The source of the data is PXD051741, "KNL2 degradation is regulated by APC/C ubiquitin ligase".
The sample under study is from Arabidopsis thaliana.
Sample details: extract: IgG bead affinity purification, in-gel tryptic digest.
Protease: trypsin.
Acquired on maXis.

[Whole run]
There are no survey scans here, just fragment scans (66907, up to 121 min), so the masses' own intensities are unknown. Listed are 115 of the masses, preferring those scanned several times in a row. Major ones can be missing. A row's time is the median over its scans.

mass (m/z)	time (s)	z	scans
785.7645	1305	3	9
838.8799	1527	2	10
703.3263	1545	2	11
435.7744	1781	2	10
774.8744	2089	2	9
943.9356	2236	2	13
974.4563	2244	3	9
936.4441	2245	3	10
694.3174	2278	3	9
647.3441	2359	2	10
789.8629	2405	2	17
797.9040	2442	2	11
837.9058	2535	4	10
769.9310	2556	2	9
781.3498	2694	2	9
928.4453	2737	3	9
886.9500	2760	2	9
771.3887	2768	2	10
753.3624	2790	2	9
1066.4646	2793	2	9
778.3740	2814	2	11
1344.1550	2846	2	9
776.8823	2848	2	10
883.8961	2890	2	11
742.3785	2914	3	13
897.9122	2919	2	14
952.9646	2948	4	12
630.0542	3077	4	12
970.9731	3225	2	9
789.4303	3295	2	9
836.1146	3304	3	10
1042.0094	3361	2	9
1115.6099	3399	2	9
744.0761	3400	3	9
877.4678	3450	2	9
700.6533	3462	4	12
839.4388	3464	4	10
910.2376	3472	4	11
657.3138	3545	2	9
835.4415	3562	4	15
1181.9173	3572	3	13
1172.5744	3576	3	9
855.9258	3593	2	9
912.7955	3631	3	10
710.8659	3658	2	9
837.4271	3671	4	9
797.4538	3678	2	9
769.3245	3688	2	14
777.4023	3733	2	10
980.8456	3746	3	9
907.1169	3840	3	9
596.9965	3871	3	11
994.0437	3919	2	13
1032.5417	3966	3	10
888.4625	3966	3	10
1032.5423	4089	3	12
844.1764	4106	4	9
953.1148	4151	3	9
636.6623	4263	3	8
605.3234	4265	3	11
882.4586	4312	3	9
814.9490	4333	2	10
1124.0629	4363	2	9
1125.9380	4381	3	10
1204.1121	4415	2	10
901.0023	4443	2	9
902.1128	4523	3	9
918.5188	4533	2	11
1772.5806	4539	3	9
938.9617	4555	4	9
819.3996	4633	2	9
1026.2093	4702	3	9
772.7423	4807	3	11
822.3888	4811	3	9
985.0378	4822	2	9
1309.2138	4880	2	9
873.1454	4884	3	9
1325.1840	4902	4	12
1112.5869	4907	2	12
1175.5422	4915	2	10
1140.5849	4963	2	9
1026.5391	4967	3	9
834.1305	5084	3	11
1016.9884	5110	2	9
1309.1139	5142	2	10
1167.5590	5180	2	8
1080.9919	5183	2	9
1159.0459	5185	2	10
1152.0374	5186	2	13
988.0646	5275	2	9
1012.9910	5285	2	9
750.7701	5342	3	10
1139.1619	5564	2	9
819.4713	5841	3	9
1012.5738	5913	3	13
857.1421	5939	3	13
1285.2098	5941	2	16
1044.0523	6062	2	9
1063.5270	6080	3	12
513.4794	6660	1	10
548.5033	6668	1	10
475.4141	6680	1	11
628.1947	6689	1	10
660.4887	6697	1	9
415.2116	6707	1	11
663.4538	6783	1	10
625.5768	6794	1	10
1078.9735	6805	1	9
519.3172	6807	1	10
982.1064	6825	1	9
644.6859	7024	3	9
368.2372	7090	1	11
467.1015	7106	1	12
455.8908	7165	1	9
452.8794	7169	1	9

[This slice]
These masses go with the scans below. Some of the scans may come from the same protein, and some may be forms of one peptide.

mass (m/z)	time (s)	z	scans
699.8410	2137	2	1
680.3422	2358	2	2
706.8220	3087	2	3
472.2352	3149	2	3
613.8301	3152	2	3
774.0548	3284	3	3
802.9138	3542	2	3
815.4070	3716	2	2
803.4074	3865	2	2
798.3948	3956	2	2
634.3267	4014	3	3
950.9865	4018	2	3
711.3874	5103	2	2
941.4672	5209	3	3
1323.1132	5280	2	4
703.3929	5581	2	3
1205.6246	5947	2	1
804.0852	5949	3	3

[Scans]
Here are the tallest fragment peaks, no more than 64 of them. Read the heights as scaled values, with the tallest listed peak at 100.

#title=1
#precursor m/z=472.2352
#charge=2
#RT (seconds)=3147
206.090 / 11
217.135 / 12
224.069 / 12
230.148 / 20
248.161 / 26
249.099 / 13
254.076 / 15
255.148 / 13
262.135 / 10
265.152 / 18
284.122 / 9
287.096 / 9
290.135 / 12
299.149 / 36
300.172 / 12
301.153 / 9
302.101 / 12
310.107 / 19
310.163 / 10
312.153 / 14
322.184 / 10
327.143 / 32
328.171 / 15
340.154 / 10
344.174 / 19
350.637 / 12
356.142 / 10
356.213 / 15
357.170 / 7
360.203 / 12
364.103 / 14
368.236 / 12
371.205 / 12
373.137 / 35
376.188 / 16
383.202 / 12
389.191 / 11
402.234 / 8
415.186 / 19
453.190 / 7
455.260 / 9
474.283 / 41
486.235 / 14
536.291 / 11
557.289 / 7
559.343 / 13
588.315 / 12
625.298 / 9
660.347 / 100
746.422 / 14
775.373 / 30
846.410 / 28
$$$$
Fragment annotation: y3 +IWR = 474.283, y5 +GE = 660.347, y6 +D = 775.373, y7 +A = 846.410, b3 +PAD = 284.122, y2-NH3 = 344.174, int. ADGE = 373.137, int. GEIW = 486.235
Sequences that fit:
#1 PADGEIWR, probability 0.95

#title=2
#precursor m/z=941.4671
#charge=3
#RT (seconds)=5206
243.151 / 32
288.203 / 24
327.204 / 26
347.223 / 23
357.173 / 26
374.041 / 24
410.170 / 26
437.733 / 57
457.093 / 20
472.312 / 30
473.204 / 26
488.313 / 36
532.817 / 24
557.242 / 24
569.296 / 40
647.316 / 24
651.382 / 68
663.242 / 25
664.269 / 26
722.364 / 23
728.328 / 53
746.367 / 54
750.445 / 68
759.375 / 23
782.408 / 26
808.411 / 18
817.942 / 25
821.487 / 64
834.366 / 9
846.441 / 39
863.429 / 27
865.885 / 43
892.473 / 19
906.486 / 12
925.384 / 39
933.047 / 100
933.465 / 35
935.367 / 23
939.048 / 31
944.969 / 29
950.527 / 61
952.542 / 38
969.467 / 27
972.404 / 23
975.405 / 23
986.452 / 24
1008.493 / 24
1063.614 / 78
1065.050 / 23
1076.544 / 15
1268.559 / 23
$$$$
Fragment annotation: y2 +LR = 288.203, y4 +TV = 488.313, y5 +Y = 651.382, y6 +V = 750.445, y7 +A = 821.487, y8 +E = 950.527, y9 +I = 1063.614, b8 = 972.404
Sequences that fit:
#1 AVFNYDFDSLTNDTGVIEAVYTVLR, probability 0.90

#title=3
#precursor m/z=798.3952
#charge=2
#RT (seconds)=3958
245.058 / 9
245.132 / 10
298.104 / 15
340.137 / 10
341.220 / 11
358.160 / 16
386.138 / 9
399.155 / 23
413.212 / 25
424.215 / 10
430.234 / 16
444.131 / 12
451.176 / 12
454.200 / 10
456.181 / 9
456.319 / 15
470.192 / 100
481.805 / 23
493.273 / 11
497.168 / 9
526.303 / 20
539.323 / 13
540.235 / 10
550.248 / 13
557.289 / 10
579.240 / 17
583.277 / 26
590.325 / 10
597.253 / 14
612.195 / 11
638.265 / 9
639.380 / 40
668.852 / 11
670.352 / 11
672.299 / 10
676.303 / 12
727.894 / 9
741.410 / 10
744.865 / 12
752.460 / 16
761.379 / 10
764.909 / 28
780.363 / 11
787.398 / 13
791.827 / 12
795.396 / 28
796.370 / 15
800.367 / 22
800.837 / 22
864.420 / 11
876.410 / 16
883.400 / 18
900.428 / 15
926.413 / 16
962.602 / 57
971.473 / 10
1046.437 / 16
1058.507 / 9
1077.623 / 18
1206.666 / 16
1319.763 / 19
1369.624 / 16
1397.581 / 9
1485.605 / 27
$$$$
Fragment annotation: y2 +C[Trioxidation]K = 298.104, y3 +T = 399.155, y4 +A = 470.192, y5 +I = 583.277, y8 +DDL = 926.413, y12 = 1369.624, b3 +LIN = 341.220, b5 +DT = 557.289, b8 +LDD = 900.428, y12-H2O 2+ = 676.303, b8-NH3 = 883.400
Sequences that fit:
#1 LINDTLDDLIATC[Trioxidation]K, probability 0.75
#2 anything else, probability 0.25

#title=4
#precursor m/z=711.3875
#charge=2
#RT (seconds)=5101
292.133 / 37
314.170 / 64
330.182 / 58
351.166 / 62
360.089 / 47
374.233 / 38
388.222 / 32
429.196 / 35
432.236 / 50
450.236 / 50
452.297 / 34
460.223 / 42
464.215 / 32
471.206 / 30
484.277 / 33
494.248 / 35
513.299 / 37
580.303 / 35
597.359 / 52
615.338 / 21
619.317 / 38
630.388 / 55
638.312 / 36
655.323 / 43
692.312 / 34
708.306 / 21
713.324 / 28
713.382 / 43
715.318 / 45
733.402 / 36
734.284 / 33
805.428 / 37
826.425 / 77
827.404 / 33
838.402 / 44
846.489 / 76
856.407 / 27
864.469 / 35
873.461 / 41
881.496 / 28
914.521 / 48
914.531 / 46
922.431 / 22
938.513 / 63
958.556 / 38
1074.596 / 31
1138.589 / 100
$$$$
Fragment annotation: y3 +M[Oxidation]GK = 351.166, y4 +V = 450.236, y8 = 938.513, y10 +AE = 1138.589, b5 = 484.277, b6 +I = 597.359
Sequences that fit:
#1 GILAEILDFVM[Oxidation]GK, probability 0.90

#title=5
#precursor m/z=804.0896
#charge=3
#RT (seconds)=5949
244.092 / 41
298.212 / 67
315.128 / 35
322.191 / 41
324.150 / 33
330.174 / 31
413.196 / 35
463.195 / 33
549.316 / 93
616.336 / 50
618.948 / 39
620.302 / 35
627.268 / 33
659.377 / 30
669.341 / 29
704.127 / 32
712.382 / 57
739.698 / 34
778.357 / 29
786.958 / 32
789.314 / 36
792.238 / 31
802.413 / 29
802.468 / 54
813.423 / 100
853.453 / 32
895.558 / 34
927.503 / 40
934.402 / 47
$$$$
Fragment annotation: y2 +FR = 322.191, y5 +GGI = 549.316, y6 +Y = 712.382, y7 +T = 813.423, b2 +NE = 244.092, b3 +A = 315.128, int. PLYEL = 616.336
Sequences that fit:
#1 NEAFFIPLYELFLTYGGIFR, probability 0.90

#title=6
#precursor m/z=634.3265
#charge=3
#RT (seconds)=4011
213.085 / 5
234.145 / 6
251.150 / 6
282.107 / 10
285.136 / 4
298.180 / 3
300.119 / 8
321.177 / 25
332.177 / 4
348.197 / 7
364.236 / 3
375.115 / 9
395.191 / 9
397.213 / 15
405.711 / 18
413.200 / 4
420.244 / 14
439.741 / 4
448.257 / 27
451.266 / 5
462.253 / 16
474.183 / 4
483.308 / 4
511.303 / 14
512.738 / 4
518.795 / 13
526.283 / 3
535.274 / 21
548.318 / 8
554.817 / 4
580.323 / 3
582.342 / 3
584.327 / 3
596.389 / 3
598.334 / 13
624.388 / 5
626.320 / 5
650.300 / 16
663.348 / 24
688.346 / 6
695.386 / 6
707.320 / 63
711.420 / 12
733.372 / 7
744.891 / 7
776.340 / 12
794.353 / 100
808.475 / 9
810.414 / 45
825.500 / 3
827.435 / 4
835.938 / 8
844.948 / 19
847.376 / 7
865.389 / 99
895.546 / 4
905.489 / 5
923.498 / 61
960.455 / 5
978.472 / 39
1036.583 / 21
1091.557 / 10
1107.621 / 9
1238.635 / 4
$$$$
Fragment annotation: y2 +SK = 234.145, y3 +S = 321.177, y4 +V = 420.244, y5 +D = 535.274, y6 +D = 650.300, y7 +G = 707.320, y8 +S = 794.353, y9 +A = 865.389, y10 +L = 978.472, y11 +L = 1091.557, y12 +F = 1238.635, y13 2+ +H = 688.346, y14 2+ +L = 744.891, y16 2+ +SI = 844.948, b2 +DP = 213.085, b3 +S = 300.119, b4 +I = 413.200, b5 +L = 526.283, b6 +H = 663.348, b6 2+ = 332.177, b7 +F = 810.414, b7 2+ = 405.711, b8 +L = 923.498, b8 2+ = 462.253, b9 +L = 1036.583, b9 2+ = 518.795, b10 +A = 1107.621, y8-H2O = 776.340, y9-H2O = 847.376, y10-H2O = 960.455, y16-H2O 2+ = 835.938, b3-H2O = 282.107, b4-H2O = 395.191, b8-H2O = 905.489, int. LH = 251.150, int. HF = 285.136, int. ILH = 364.236, int. SGDD = 375.115, int. SILH = 451.266, int. ILHF = 511.303, int. PSILH = 548.318, int. PSILHF = 695.386
Sequences that fit:
#1 DPSILHFLLASGDDVSSK, probability 0.99

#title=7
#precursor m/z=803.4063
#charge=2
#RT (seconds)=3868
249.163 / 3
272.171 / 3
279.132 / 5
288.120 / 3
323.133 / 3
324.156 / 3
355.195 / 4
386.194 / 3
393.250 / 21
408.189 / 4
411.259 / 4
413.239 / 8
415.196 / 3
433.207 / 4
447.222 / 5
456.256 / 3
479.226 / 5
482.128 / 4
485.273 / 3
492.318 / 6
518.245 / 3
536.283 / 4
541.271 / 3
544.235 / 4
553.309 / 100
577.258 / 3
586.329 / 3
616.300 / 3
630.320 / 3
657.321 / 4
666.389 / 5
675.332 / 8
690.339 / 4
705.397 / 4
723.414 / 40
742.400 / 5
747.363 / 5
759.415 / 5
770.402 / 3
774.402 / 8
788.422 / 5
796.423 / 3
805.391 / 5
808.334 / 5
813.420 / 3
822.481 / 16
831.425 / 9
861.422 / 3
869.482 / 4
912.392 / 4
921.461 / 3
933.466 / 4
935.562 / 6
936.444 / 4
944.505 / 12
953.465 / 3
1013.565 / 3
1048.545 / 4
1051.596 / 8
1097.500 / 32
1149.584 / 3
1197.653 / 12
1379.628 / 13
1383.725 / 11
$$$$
Fragment annotation: y3 +TC[Carbamidomethyl]K = 408.189, y4 +A = 479.226, y6 +LI = 705.397, y9 +LDD = 1048.545, y10 +T = 1149.584, y12 +N[Deamidated]D = 1379.628
Sequences that fit:
#1 LIN[Deamidated]DTLDDLIATC[Carbamidomethyl]K, probability 0.75
#2 anything else, probability 0.25

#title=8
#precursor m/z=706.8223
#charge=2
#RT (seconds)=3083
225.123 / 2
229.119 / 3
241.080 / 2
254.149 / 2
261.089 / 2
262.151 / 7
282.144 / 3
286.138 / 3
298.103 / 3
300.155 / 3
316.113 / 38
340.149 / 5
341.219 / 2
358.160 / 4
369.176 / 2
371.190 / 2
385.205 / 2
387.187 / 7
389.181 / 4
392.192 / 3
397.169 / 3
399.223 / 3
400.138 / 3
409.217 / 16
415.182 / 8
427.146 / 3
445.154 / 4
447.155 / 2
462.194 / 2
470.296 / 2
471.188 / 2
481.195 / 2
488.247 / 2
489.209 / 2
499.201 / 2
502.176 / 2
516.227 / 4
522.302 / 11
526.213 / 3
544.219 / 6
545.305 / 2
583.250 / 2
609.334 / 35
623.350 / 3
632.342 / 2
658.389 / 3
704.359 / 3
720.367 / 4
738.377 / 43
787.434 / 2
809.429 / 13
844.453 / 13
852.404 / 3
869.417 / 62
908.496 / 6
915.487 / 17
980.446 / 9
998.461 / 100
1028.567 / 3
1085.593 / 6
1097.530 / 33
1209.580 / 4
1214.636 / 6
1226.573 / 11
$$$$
Fragment annotation: y2 +SR = 262.151, y3 +F = 409.217, y4 +L = 522.302, y5 +S = 609.334, y6 +E = 738.377, y7 +M = 869.417, y8 +E = 998.461, y9 +V = 1097.530, y10 +E = 1226.573, b3 +GEE = 316.113, b4 +V = 415.182, b5 +E = 544.219, y3-NH3 = 392.192, y6-H2O = 720.367, y8-H2O = 980.446, b3-H2O = 298.103, b4-H2O = 397.169, b5-H2O = 526.213, a4 = 387.187, a5 = 516.227, int. EV = 229.119, int. EM = 261.089, int. EEV-H2O = 340.149, int. EEV = 358.160
Sequences that fit:
#1 GEEVEMESLFSR, probability 0.99
Probable co-eluting peptide: AEDGEVWTFTVR, 2+, precursor 705.34. Ions: b5 = 502.176, y5 = 623.350, y6 = 809.429, y7 = 908.496, y10 = 1209.580

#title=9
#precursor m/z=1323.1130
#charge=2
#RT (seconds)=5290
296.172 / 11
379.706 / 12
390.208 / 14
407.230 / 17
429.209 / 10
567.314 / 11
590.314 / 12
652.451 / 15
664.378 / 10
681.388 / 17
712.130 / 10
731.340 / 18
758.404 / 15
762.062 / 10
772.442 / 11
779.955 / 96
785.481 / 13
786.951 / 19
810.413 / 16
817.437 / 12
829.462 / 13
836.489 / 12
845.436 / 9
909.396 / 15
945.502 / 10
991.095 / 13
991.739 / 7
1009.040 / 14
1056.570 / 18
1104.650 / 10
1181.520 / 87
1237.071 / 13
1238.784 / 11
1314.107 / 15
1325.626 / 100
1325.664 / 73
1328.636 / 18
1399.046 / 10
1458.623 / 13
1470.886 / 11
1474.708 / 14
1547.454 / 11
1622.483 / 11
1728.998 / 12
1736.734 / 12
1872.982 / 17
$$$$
Fragment annotation: y3 +YPK = 407.230, y8 = 909.396, y12 = 1458.623, y14 +FM = 1736.734, y20 2+ = 1181.520, b7 = 681.388, b10 +LDF = 1056.570, y3-NH3 = 390.208, b7-NH3 = 664.378, precursor-H2O 2+ = 1314.107
Sequences that fit:
#1 IGIPSNVLDFMFDWTGSDQDYPK, probability 0.90

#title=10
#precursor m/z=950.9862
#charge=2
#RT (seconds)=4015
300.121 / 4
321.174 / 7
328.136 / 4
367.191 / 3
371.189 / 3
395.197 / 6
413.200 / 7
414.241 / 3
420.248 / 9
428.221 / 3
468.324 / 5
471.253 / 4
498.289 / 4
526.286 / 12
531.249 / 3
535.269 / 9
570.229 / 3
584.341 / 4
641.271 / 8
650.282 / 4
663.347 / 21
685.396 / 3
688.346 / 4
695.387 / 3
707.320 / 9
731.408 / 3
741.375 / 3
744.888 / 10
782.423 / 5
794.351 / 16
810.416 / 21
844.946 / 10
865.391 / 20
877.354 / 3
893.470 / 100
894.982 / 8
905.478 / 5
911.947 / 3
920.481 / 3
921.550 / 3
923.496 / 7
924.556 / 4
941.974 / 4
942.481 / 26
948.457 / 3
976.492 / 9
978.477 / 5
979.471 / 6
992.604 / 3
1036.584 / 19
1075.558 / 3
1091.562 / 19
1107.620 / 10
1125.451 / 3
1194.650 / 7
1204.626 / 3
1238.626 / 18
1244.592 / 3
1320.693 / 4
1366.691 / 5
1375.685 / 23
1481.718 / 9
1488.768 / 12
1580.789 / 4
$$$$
Same neutral mass as scan 6, at another charge and at about the same time. Recurring here: scan 6's y8, y9, y10, y11, y12, y13 2+, y14 2+ and y16 2+.
Fragment annotation: y3 +SSK = 321.174, y4 +V = 420.248, y5 +D = 535.269, y7 +GD = 707.320, y8 +S = 794.351, y9 +A = 865.391, y10 +L = 978.477, y11 +L = 1091.562, y12 +F = 1238.626, y13 +H = 1375.685, y13 2+ = 688.346, y14 +L = 1488.768, y14 2+ = 744.888, y16 2+ +SI = 844.946, y17 2+ +P = 893.470, b3 +DPS = 300.121, b4 +I = 413.200, b5 +L = 526.286, b6 +H = 663.347, b7 +F = 810.416, b8 +L = 923.496, b9 +L = 1036.584, b10 +A = 1107.620, b11 +S = 1194.650, b13 +GD = 1366.691, b14 +D = 1481.718, b14 2+ = 741.375, b15 +V = 1580.789, b4-H2O = 395.197, b8-H2O = 905.478, a5 = 498.289, a7 = 782.423, precursor-H2O 2+ = 941.974, precursor-NH3 2+ = 942.481, int. PSILHF = 695.387
Sequences that fit:
#1 DPSILHFLLASGDDVSSK, probability 0.99

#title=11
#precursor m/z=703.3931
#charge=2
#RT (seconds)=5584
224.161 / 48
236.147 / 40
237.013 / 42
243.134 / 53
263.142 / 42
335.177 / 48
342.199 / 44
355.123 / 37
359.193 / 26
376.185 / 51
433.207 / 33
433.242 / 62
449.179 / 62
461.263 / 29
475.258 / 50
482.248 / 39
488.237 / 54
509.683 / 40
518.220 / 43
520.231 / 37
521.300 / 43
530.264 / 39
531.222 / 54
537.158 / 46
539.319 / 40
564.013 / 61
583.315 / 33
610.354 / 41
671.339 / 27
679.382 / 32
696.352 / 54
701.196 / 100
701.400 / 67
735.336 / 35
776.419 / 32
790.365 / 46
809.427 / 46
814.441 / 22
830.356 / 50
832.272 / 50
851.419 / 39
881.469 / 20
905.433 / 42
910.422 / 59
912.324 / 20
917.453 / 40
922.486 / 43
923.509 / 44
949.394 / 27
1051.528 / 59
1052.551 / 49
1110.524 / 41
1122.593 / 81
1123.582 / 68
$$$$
Fragment annotation: y3 +MGK = 335.177, y7 = 809.427, y10 +AEI = 1122.593
Sequences that fit:
#1 GILAEILDFVMGK, probability 0.90

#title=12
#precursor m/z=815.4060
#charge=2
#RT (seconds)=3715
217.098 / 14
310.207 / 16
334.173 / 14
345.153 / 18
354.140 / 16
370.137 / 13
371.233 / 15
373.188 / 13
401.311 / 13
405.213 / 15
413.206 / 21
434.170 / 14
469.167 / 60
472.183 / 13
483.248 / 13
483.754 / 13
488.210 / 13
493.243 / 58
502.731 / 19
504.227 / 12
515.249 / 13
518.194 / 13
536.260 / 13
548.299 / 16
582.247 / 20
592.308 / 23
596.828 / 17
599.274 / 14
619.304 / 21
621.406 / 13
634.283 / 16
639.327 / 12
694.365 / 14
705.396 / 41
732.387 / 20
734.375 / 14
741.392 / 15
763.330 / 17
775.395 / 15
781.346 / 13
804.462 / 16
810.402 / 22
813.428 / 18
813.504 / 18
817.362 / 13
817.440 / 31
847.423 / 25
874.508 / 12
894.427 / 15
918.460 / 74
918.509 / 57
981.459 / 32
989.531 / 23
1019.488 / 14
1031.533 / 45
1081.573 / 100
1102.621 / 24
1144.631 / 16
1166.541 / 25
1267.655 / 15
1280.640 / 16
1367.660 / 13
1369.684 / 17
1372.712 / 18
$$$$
Fragment annotation: y6 = 634.283, y7 +F = 781.346, y8 +L = 894.427, y9 +S = 981.459, y13 = 1367.660, b3 +YVA = 334.173, b4 +A = 405.213, b5 +M = 536.260, y7-H2O = 763.330
Sequences that fit:
#1 YVAAMISLFGEASDR, probability 0.90

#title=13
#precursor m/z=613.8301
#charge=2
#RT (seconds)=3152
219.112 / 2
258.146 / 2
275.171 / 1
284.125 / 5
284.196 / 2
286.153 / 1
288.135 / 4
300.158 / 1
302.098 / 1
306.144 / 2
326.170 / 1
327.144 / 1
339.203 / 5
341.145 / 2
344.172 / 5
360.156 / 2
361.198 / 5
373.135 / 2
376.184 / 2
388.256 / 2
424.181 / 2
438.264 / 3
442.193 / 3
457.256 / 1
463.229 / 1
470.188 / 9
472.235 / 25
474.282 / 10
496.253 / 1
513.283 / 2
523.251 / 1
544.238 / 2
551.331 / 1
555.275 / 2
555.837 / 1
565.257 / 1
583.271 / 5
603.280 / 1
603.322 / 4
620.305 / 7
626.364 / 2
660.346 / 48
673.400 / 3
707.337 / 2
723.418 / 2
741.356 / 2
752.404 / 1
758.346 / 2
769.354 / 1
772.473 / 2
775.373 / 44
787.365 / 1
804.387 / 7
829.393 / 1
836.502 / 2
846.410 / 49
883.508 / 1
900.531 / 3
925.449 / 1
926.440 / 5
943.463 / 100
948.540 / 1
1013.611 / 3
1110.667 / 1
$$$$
Compared with scan 1, the neutral mass is about 283.19 Da heavier. Shared peaks include that scan's y3, y5, y6 and y7.
Fragment annotation: y2 +WR = 361.198, y3 +I = 474.282, y4 +E = 603.322, y5 +G = 660.346, y6 +D = 775.373, y7 +A = 846.410, y8 +P = 943.463, y8 2+ = 472.235, b3 +GLI = 284.196, y2-NH3 = 344.172, y3-NH3 = 457.256, y6-NH3 = 758.346, y8-H2O = 925.449, y8-NH3 = 926.440, y8-H2O 2+ = 463.229, int. PAD = 284.125, int. DGE = 302.098, int. PADG = 341.145, int. ADGE = 373.135, int. PADGE = 470.188, int. PADGEI = 583.271
Sequences that fit:
#1 GLIPADGEIWR, probability 0.99
Probable co-eluting peptide: IPLQVWVIQK, 2+, precursor 612.38. Ions: y2 = 275.171, y3 = 388.256, y5 = 673.400, y6 = 772.473, b7 = 836.502, y7 = 900.531, y8 = 1013.611, y9 = 1110.667

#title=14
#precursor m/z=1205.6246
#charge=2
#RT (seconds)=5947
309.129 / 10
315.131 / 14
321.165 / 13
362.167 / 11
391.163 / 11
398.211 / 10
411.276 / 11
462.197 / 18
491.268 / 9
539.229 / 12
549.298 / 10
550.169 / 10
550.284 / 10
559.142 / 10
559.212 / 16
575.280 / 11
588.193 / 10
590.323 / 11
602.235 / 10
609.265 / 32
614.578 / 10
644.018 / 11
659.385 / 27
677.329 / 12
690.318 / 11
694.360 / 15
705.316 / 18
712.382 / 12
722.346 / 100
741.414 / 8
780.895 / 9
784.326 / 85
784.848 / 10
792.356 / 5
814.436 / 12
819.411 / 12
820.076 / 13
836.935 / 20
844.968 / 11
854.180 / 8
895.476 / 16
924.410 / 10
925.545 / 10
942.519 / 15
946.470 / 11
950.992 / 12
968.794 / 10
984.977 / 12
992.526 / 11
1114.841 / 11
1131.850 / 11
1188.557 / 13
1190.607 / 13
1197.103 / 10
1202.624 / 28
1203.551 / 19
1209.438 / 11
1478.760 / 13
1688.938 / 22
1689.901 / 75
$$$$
Fragment annotation: y6 = 712.382, y12 = 1478.760, y14 2+ +PL = 844.968, b3 +NEA = 315.131, b4 +F = 462.197, b5 +F = 609.265, b6 +I = 722.346, b7 +P = 819.411, b6-NH3 = 705.316, a6 = 694.360, precursor-NH3 2+ = 1197.103
Sequences that fit:
#1 NEAFFIPLYELFLTYGGIFR, probability 0.90

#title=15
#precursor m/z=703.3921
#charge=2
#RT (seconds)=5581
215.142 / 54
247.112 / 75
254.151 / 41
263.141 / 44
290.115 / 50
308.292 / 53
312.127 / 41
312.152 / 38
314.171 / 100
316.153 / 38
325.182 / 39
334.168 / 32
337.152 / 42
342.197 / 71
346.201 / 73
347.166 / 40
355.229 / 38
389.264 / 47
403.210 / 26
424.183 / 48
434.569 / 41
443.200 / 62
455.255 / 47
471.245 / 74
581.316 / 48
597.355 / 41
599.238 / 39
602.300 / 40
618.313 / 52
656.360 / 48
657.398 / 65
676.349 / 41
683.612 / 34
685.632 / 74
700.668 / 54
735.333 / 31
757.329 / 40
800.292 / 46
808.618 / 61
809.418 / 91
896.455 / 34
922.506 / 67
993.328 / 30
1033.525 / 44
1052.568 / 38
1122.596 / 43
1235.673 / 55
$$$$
Relative to scan 4, this peptide measures about 15.99 Da lighter. Recurring here: scan 4's b6. Moved by the same mass: that scan's y8 to 922.506, y10 to 1122.596.
Fragment annotation: y5 = 581.316, y7 +LD = 809.418, y8 +I = 922.506, y10 +AE = 1122.596, y11 +L = 1235.673, b4 = 355.229, b6 +EI = 597.355, y9-H2O = 1033.525
Sequences that fit:
#1 GILAEILDFVMGK, probability 0.99

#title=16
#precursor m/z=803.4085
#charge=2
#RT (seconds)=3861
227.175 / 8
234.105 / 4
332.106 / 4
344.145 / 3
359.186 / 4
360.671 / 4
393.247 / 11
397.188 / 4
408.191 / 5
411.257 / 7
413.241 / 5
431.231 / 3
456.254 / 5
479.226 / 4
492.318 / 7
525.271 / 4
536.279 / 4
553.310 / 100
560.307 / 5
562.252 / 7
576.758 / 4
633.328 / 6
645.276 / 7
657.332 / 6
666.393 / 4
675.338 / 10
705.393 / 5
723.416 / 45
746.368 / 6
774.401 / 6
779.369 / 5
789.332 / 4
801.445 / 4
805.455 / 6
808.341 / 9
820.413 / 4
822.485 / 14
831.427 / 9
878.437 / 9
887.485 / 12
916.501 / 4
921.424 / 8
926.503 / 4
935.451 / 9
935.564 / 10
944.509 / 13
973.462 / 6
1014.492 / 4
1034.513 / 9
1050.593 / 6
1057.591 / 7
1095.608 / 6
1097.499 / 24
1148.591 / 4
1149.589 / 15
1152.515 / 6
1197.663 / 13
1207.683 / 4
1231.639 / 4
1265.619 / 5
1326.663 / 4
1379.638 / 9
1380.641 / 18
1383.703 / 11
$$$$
Fragment annotation: y3 +TC[Carbamidomethyl]K = 408.191, y4 +A = 479.226, y6 +LI = 705.393, y7 +D = 820.413, y8 +D = 935.451, y10 +TL = 1149.589, y12 +N[Deamidated]D = 1379.638, b2 +LI = 227.175, b9 = 1014.492
Sequences that fit:
#1 LIN[Deamidated]DTLDDLIATC[Carbamidomethyl]K, probability 0.85
#2 anything else, probability 0.15

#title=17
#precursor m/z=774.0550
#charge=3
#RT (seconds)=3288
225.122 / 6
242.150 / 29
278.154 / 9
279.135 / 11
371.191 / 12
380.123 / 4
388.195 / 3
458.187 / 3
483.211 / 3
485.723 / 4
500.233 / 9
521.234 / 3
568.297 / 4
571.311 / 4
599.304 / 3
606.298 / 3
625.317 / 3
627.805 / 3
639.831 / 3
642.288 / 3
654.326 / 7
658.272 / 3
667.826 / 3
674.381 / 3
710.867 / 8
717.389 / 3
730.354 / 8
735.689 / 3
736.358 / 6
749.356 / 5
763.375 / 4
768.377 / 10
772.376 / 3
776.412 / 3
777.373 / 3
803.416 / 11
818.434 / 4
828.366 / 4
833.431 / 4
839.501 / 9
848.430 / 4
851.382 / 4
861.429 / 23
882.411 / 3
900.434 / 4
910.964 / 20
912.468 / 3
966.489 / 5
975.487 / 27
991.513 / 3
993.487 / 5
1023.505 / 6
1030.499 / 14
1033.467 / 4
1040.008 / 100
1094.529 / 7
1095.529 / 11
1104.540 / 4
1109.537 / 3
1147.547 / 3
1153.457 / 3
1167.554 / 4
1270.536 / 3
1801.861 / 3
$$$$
Fragment annotation: y2 +MK = 278.154, y4 +QD = 521.234, y9 2+ = 568.297, y11 2+ +GD = 654.326, y12 2+ +I = 710.867, y15 2+ +DSV = 861.429, y16 2+ +V = 910.964, y17 2+ +E = 975.487, y18 2+ +E = 1040.008, b2 +LQ = 242.150, b3 +E = 371.191, b4 +E = 500.233, b5 +V = 599.304, b8 +DSV = 900.434, y17-H2O 2+ = 966.489, y19-NH3 2+ = 1095.529, b2-NH3 = 225.122, b4-NH3 = 483.211, b11-H2O = 1167.554, b13-NH3 2+ = 736.358, a5 = 571.311, precursor-NH3 3+ = 768.377
Sequences that fit:
#1 LQEEVDSVIGDRFPTIQDMK, probability 0.90

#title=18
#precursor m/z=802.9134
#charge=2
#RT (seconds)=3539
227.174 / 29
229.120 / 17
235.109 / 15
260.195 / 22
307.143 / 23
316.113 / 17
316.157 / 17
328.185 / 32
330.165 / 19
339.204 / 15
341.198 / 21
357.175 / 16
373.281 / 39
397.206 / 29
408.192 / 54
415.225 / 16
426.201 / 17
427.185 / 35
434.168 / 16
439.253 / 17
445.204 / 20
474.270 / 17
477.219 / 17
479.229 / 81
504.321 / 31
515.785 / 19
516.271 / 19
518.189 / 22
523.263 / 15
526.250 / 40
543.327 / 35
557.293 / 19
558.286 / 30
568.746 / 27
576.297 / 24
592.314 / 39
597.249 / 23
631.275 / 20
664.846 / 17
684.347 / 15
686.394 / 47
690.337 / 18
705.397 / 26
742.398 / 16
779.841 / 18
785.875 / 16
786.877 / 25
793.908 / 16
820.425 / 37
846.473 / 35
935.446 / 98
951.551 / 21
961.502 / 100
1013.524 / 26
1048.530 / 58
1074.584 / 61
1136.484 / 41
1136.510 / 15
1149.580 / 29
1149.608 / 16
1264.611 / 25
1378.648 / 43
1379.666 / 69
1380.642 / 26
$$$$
Relative to scan 16, this peptide measures about 0.99 Da lighter. The peaks in common include scan 16's b2, y3, y4, y6, y7, y8 and y10. Moved by the same mass: that scan's b9 to 1013.524, y12 to 1378.648.
Fragment annotation: y2 +C[Carbamidomethyl]K = 307.143, y3 +T = 408.192, y4 +A = 479.229, y5 +I = 592.314, y6 +L = 705.397, y7 +D = 820.425, y8 +D = 935.446, y9 +L = 1048.530, y10 +T = 1149.580, y11 +D = 1264.611, y12 +N = 1378.648, b2 +LI = 227.174, b5 +NDT = 557.293, b9 = 1013.524, precursor-H2O 2+ = 793.908, int. DTL = 330.165
Sequences that fit:
#1 LINDTLDDLIATC[Carbamidomethyl]K, probability 0.99

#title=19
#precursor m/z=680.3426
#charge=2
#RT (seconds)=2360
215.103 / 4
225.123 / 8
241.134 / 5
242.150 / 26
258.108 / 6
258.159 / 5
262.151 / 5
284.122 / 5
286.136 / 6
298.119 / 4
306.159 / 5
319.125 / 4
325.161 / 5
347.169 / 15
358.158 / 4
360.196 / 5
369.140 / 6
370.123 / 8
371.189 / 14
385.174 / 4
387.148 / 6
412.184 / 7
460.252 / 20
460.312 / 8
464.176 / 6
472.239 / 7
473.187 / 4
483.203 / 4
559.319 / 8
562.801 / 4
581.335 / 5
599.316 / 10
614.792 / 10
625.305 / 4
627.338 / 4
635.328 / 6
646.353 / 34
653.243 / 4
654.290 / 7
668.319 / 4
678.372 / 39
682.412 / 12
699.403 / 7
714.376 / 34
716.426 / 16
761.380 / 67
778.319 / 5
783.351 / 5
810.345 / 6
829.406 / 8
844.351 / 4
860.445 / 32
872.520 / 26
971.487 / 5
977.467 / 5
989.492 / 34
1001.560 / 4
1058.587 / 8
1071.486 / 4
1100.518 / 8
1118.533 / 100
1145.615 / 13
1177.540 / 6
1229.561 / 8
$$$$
Fragment annotation: y3 +GDR = 347.169, y4 +I = 460.252, y5 +V = 559.319, y6 +S = 646.353, y7 +D = 761.380, y8 +V = 860.445, y9 +E = 989.492, y10 +E = 1118.533, b2 +LQ = 242.150, b3 +E = 371.189, y9-H2O = 971.487, y10-H2O = 1100.518, y11-NH3 = 1229.561, y11-H2O 2+ = 614.792, b2-NH3 = 225.123, b4-NH3 = 483.203, b7-H2O = 783.351, int. VD = 215.103, int. QE = 258.108, int. EEV = 358.158, int. QEE-H2O = 369.140, int. QEE = 387.148, int. EEVD = 473.187
Sequences that fit:
#1 LQEEVDSVIGDR, probability 0.99

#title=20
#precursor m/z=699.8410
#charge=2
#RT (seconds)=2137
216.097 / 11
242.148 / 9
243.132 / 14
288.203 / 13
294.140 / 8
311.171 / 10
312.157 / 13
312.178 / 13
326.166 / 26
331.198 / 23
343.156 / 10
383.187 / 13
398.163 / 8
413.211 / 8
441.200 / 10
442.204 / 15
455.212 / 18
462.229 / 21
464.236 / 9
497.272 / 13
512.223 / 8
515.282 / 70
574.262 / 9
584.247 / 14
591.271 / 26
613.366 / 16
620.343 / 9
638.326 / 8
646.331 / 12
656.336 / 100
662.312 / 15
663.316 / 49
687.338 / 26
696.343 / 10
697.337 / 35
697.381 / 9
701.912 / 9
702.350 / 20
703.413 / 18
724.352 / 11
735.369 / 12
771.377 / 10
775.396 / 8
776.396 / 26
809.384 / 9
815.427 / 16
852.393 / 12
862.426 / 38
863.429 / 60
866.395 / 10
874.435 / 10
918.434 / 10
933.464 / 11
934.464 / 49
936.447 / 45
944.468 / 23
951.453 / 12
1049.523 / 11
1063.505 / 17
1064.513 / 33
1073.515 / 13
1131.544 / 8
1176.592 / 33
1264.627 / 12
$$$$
Fragment annotation: y5 = 515.282, y8 +NSV = 815.427, y9 +E = 944.468, y10 +E = 1073.515, b3 +DPL = 326.166, b4 +E = 455.212, b5 +E = 584.247, b8-H2O = 866.395
Sequences that fit:
#1 DPLEENSVPN[Deamidated]GVK, probability 0.60
#2 anything else, probability 0.40

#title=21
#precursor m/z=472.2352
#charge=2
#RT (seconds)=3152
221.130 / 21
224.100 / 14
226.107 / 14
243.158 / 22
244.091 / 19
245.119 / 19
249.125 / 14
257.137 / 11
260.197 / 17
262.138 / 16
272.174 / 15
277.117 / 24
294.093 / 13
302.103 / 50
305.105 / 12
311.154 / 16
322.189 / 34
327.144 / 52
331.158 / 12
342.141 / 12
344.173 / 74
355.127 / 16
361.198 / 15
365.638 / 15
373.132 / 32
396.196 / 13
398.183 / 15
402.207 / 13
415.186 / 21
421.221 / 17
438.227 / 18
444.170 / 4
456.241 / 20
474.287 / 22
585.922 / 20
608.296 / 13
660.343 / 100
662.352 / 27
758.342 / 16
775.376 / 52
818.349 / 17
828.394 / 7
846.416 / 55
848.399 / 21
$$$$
The same precursor as scan 1 and at about the same time. Shared peaks include scan 1's y3, y5, y6 and y7.
Fragment annotation: y2 +WR = 361.198, y3 +I = 474.287, y5 +GE = 660.343, y6 +D = 775.376, y7 +A = 846.416, y2-NH3 = 344.173, y6-NH3 = 758.342, y7-H2O = 828.394, int. DGEI = 415.186
Sequences that fit:
#1 PADGEIWR, probability 0.99

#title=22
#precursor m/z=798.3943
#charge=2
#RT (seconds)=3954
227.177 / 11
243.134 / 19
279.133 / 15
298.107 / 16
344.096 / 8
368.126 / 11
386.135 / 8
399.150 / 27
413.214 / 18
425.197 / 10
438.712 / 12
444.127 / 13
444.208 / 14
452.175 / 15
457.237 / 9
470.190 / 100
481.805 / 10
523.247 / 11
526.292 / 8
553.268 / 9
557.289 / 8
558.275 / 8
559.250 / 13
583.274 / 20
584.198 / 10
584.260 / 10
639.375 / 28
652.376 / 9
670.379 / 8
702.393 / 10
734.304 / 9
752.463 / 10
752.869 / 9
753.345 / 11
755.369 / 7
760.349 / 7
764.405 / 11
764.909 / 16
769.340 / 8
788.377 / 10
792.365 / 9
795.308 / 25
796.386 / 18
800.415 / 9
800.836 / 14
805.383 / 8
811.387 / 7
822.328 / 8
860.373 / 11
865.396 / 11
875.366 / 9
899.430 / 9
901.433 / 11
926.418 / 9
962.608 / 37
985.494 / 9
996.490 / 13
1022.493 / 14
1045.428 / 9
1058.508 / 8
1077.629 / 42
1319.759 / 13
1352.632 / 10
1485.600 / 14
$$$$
Compared with scan 18, the neutral mass is about 9.04 Da lighter. Shared peaks include scan 18's b2 and b5. Moved by the same mass: scan 18's y2 to 298.107, y3 to 399.150, y4 to 470.190, y5 to 583.274, y7 to 811.387.
Fragment annotation: y2 +C[Trioxidation]K = 298.107, y3 +T = 399.150, y4 +A = 470.190, y5 +I = 583.274, y7 +DL = 811.387, y8 +D = 926.418, b2 +LI = 227.177, b5 +NDT = 557.289, b6 +L = 670.379, y4-H2O = 452.175, b6-H2O = 652.376, b9-NH3 = 996.490, int. INDT = 444.208
Sequences that fit:
#1 LINDTLDDLIATC[Trioxidation]K, probability 0.70
#2 anything else, probability 0.30

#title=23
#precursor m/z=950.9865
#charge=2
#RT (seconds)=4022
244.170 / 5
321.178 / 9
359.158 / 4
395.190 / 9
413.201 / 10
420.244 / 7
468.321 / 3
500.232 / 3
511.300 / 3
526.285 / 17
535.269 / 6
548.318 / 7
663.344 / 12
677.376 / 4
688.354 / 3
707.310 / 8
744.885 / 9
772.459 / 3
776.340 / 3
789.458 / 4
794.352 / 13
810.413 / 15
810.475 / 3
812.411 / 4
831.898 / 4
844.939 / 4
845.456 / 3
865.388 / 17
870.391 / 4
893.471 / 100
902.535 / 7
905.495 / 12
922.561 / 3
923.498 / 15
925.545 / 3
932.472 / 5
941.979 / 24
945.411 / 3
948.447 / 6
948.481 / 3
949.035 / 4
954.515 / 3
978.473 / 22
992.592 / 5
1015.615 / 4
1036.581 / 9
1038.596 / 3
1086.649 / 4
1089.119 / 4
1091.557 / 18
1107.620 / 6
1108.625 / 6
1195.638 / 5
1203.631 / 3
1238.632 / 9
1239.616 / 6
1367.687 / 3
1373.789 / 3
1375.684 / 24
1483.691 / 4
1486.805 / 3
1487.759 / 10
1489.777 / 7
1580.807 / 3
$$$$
The same precursor as scan 10 and at about the same time. Shared peaks include scan 10's y10, y11, y12, y13, y13 2+, y14 2+, y16 2+ and y17 2+.
Fragment annotation: y3 +SSK = 321.178, y4 +V = 420.244, y5 +D = 535.269, y8 +SGD = 794.352, y9 +A = 865.388, y10 +L = 978.473, y11 +L = 1091.557, y12 +F = 1238.632, y13 +H = 1375.684, y13 2+ = 688.354, y14 2+ +L = 744.885, y16 2+ +SI = 844.939, y17 2+ +P = 893.471, b4 = 413.201, b5 +L = 526.285, b6 +H = 663.344, b7 +F = 810.413, b8 +L = 923.498, b9 +L = 1036.581, b10 +A = 1107.620, b15 = 1580.807, y8-H2O = 776.340, b4-H2O = 395.190, b8-H2O = 905.495, precursor-H2O 2+ = 941.979, int. ILHF = 511.300, int. PSILH = 548.318, b10 iso1 = 1108.625
Sequences that fit:
#1 DPSILHFLLASGDDVSSK, probability 0.99

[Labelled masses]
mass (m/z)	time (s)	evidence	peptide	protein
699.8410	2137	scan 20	DPLEENSVPN[Deamidated]GVK (uncertain)	CYP97A3, if the peptide is right
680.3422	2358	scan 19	LQEEVDSVIGDR	CYP97A3
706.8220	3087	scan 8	GEEVEMESLFSR	CYP97A3
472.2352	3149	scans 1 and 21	PADGEIWR	CYP97A3
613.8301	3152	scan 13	GLIPADGEIWR	CYP97A3
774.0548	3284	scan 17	LQEEVDSVIGDRFPTIQDMK	CYP97A3
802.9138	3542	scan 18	LINDTLDDLIATC[Carbamidomethyl]K	CYP97A3
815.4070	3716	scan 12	YVAAMISLFGEASDR	CYP97A3
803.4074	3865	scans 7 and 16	LIN[Deamidated]DTLDDLIATC[Carbamidomethyl]K	CYP97A3
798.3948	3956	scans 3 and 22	LINDTLDDLIATC[Trioxidation]K (uncertain)	CYP97A3, if the peptide is right
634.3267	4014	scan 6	DPSILHFLLASGDDVSSK	CYP97A3
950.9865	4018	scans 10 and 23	DPSILHFLLASGDDVSSK	CYP97A3
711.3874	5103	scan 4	GILAEILDFVM[Oxidation]GK	CYP97A3
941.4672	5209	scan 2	AVFNYDFDSLTNDTGVIEAVYTVLR	CYP97A3
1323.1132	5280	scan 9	IGIPSNVLDFMFDWTGSDQDYPK	CYP97A3
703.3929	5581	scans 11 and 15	GILAEILDFVMGK	CYP97A3
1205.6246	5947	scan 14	NEAFFIPLYELFLTYGGIFR	CYP97A3
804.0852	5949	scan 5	NEAFFIPLYELFLTYGGIFR	CYP97A3

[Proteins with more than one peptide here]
- Scans 1, 2, 4, 5, 6, 8, 9, 10, 11, 12, 13, 14, 15, 16, 17, 18, 19, 21 and 23: 12 peptides of Protein LUTEIN DEFICIENT 5, chloroplastic (CYP97A3, Q93VK5). These scans cover residues 90-112, 125-144, 175-198, 212-226, 238-249, 258-282, 316-329, 348-365 and 403-422 of its 595 residues. Scans 3, 7, 20 and 22 may belong here too.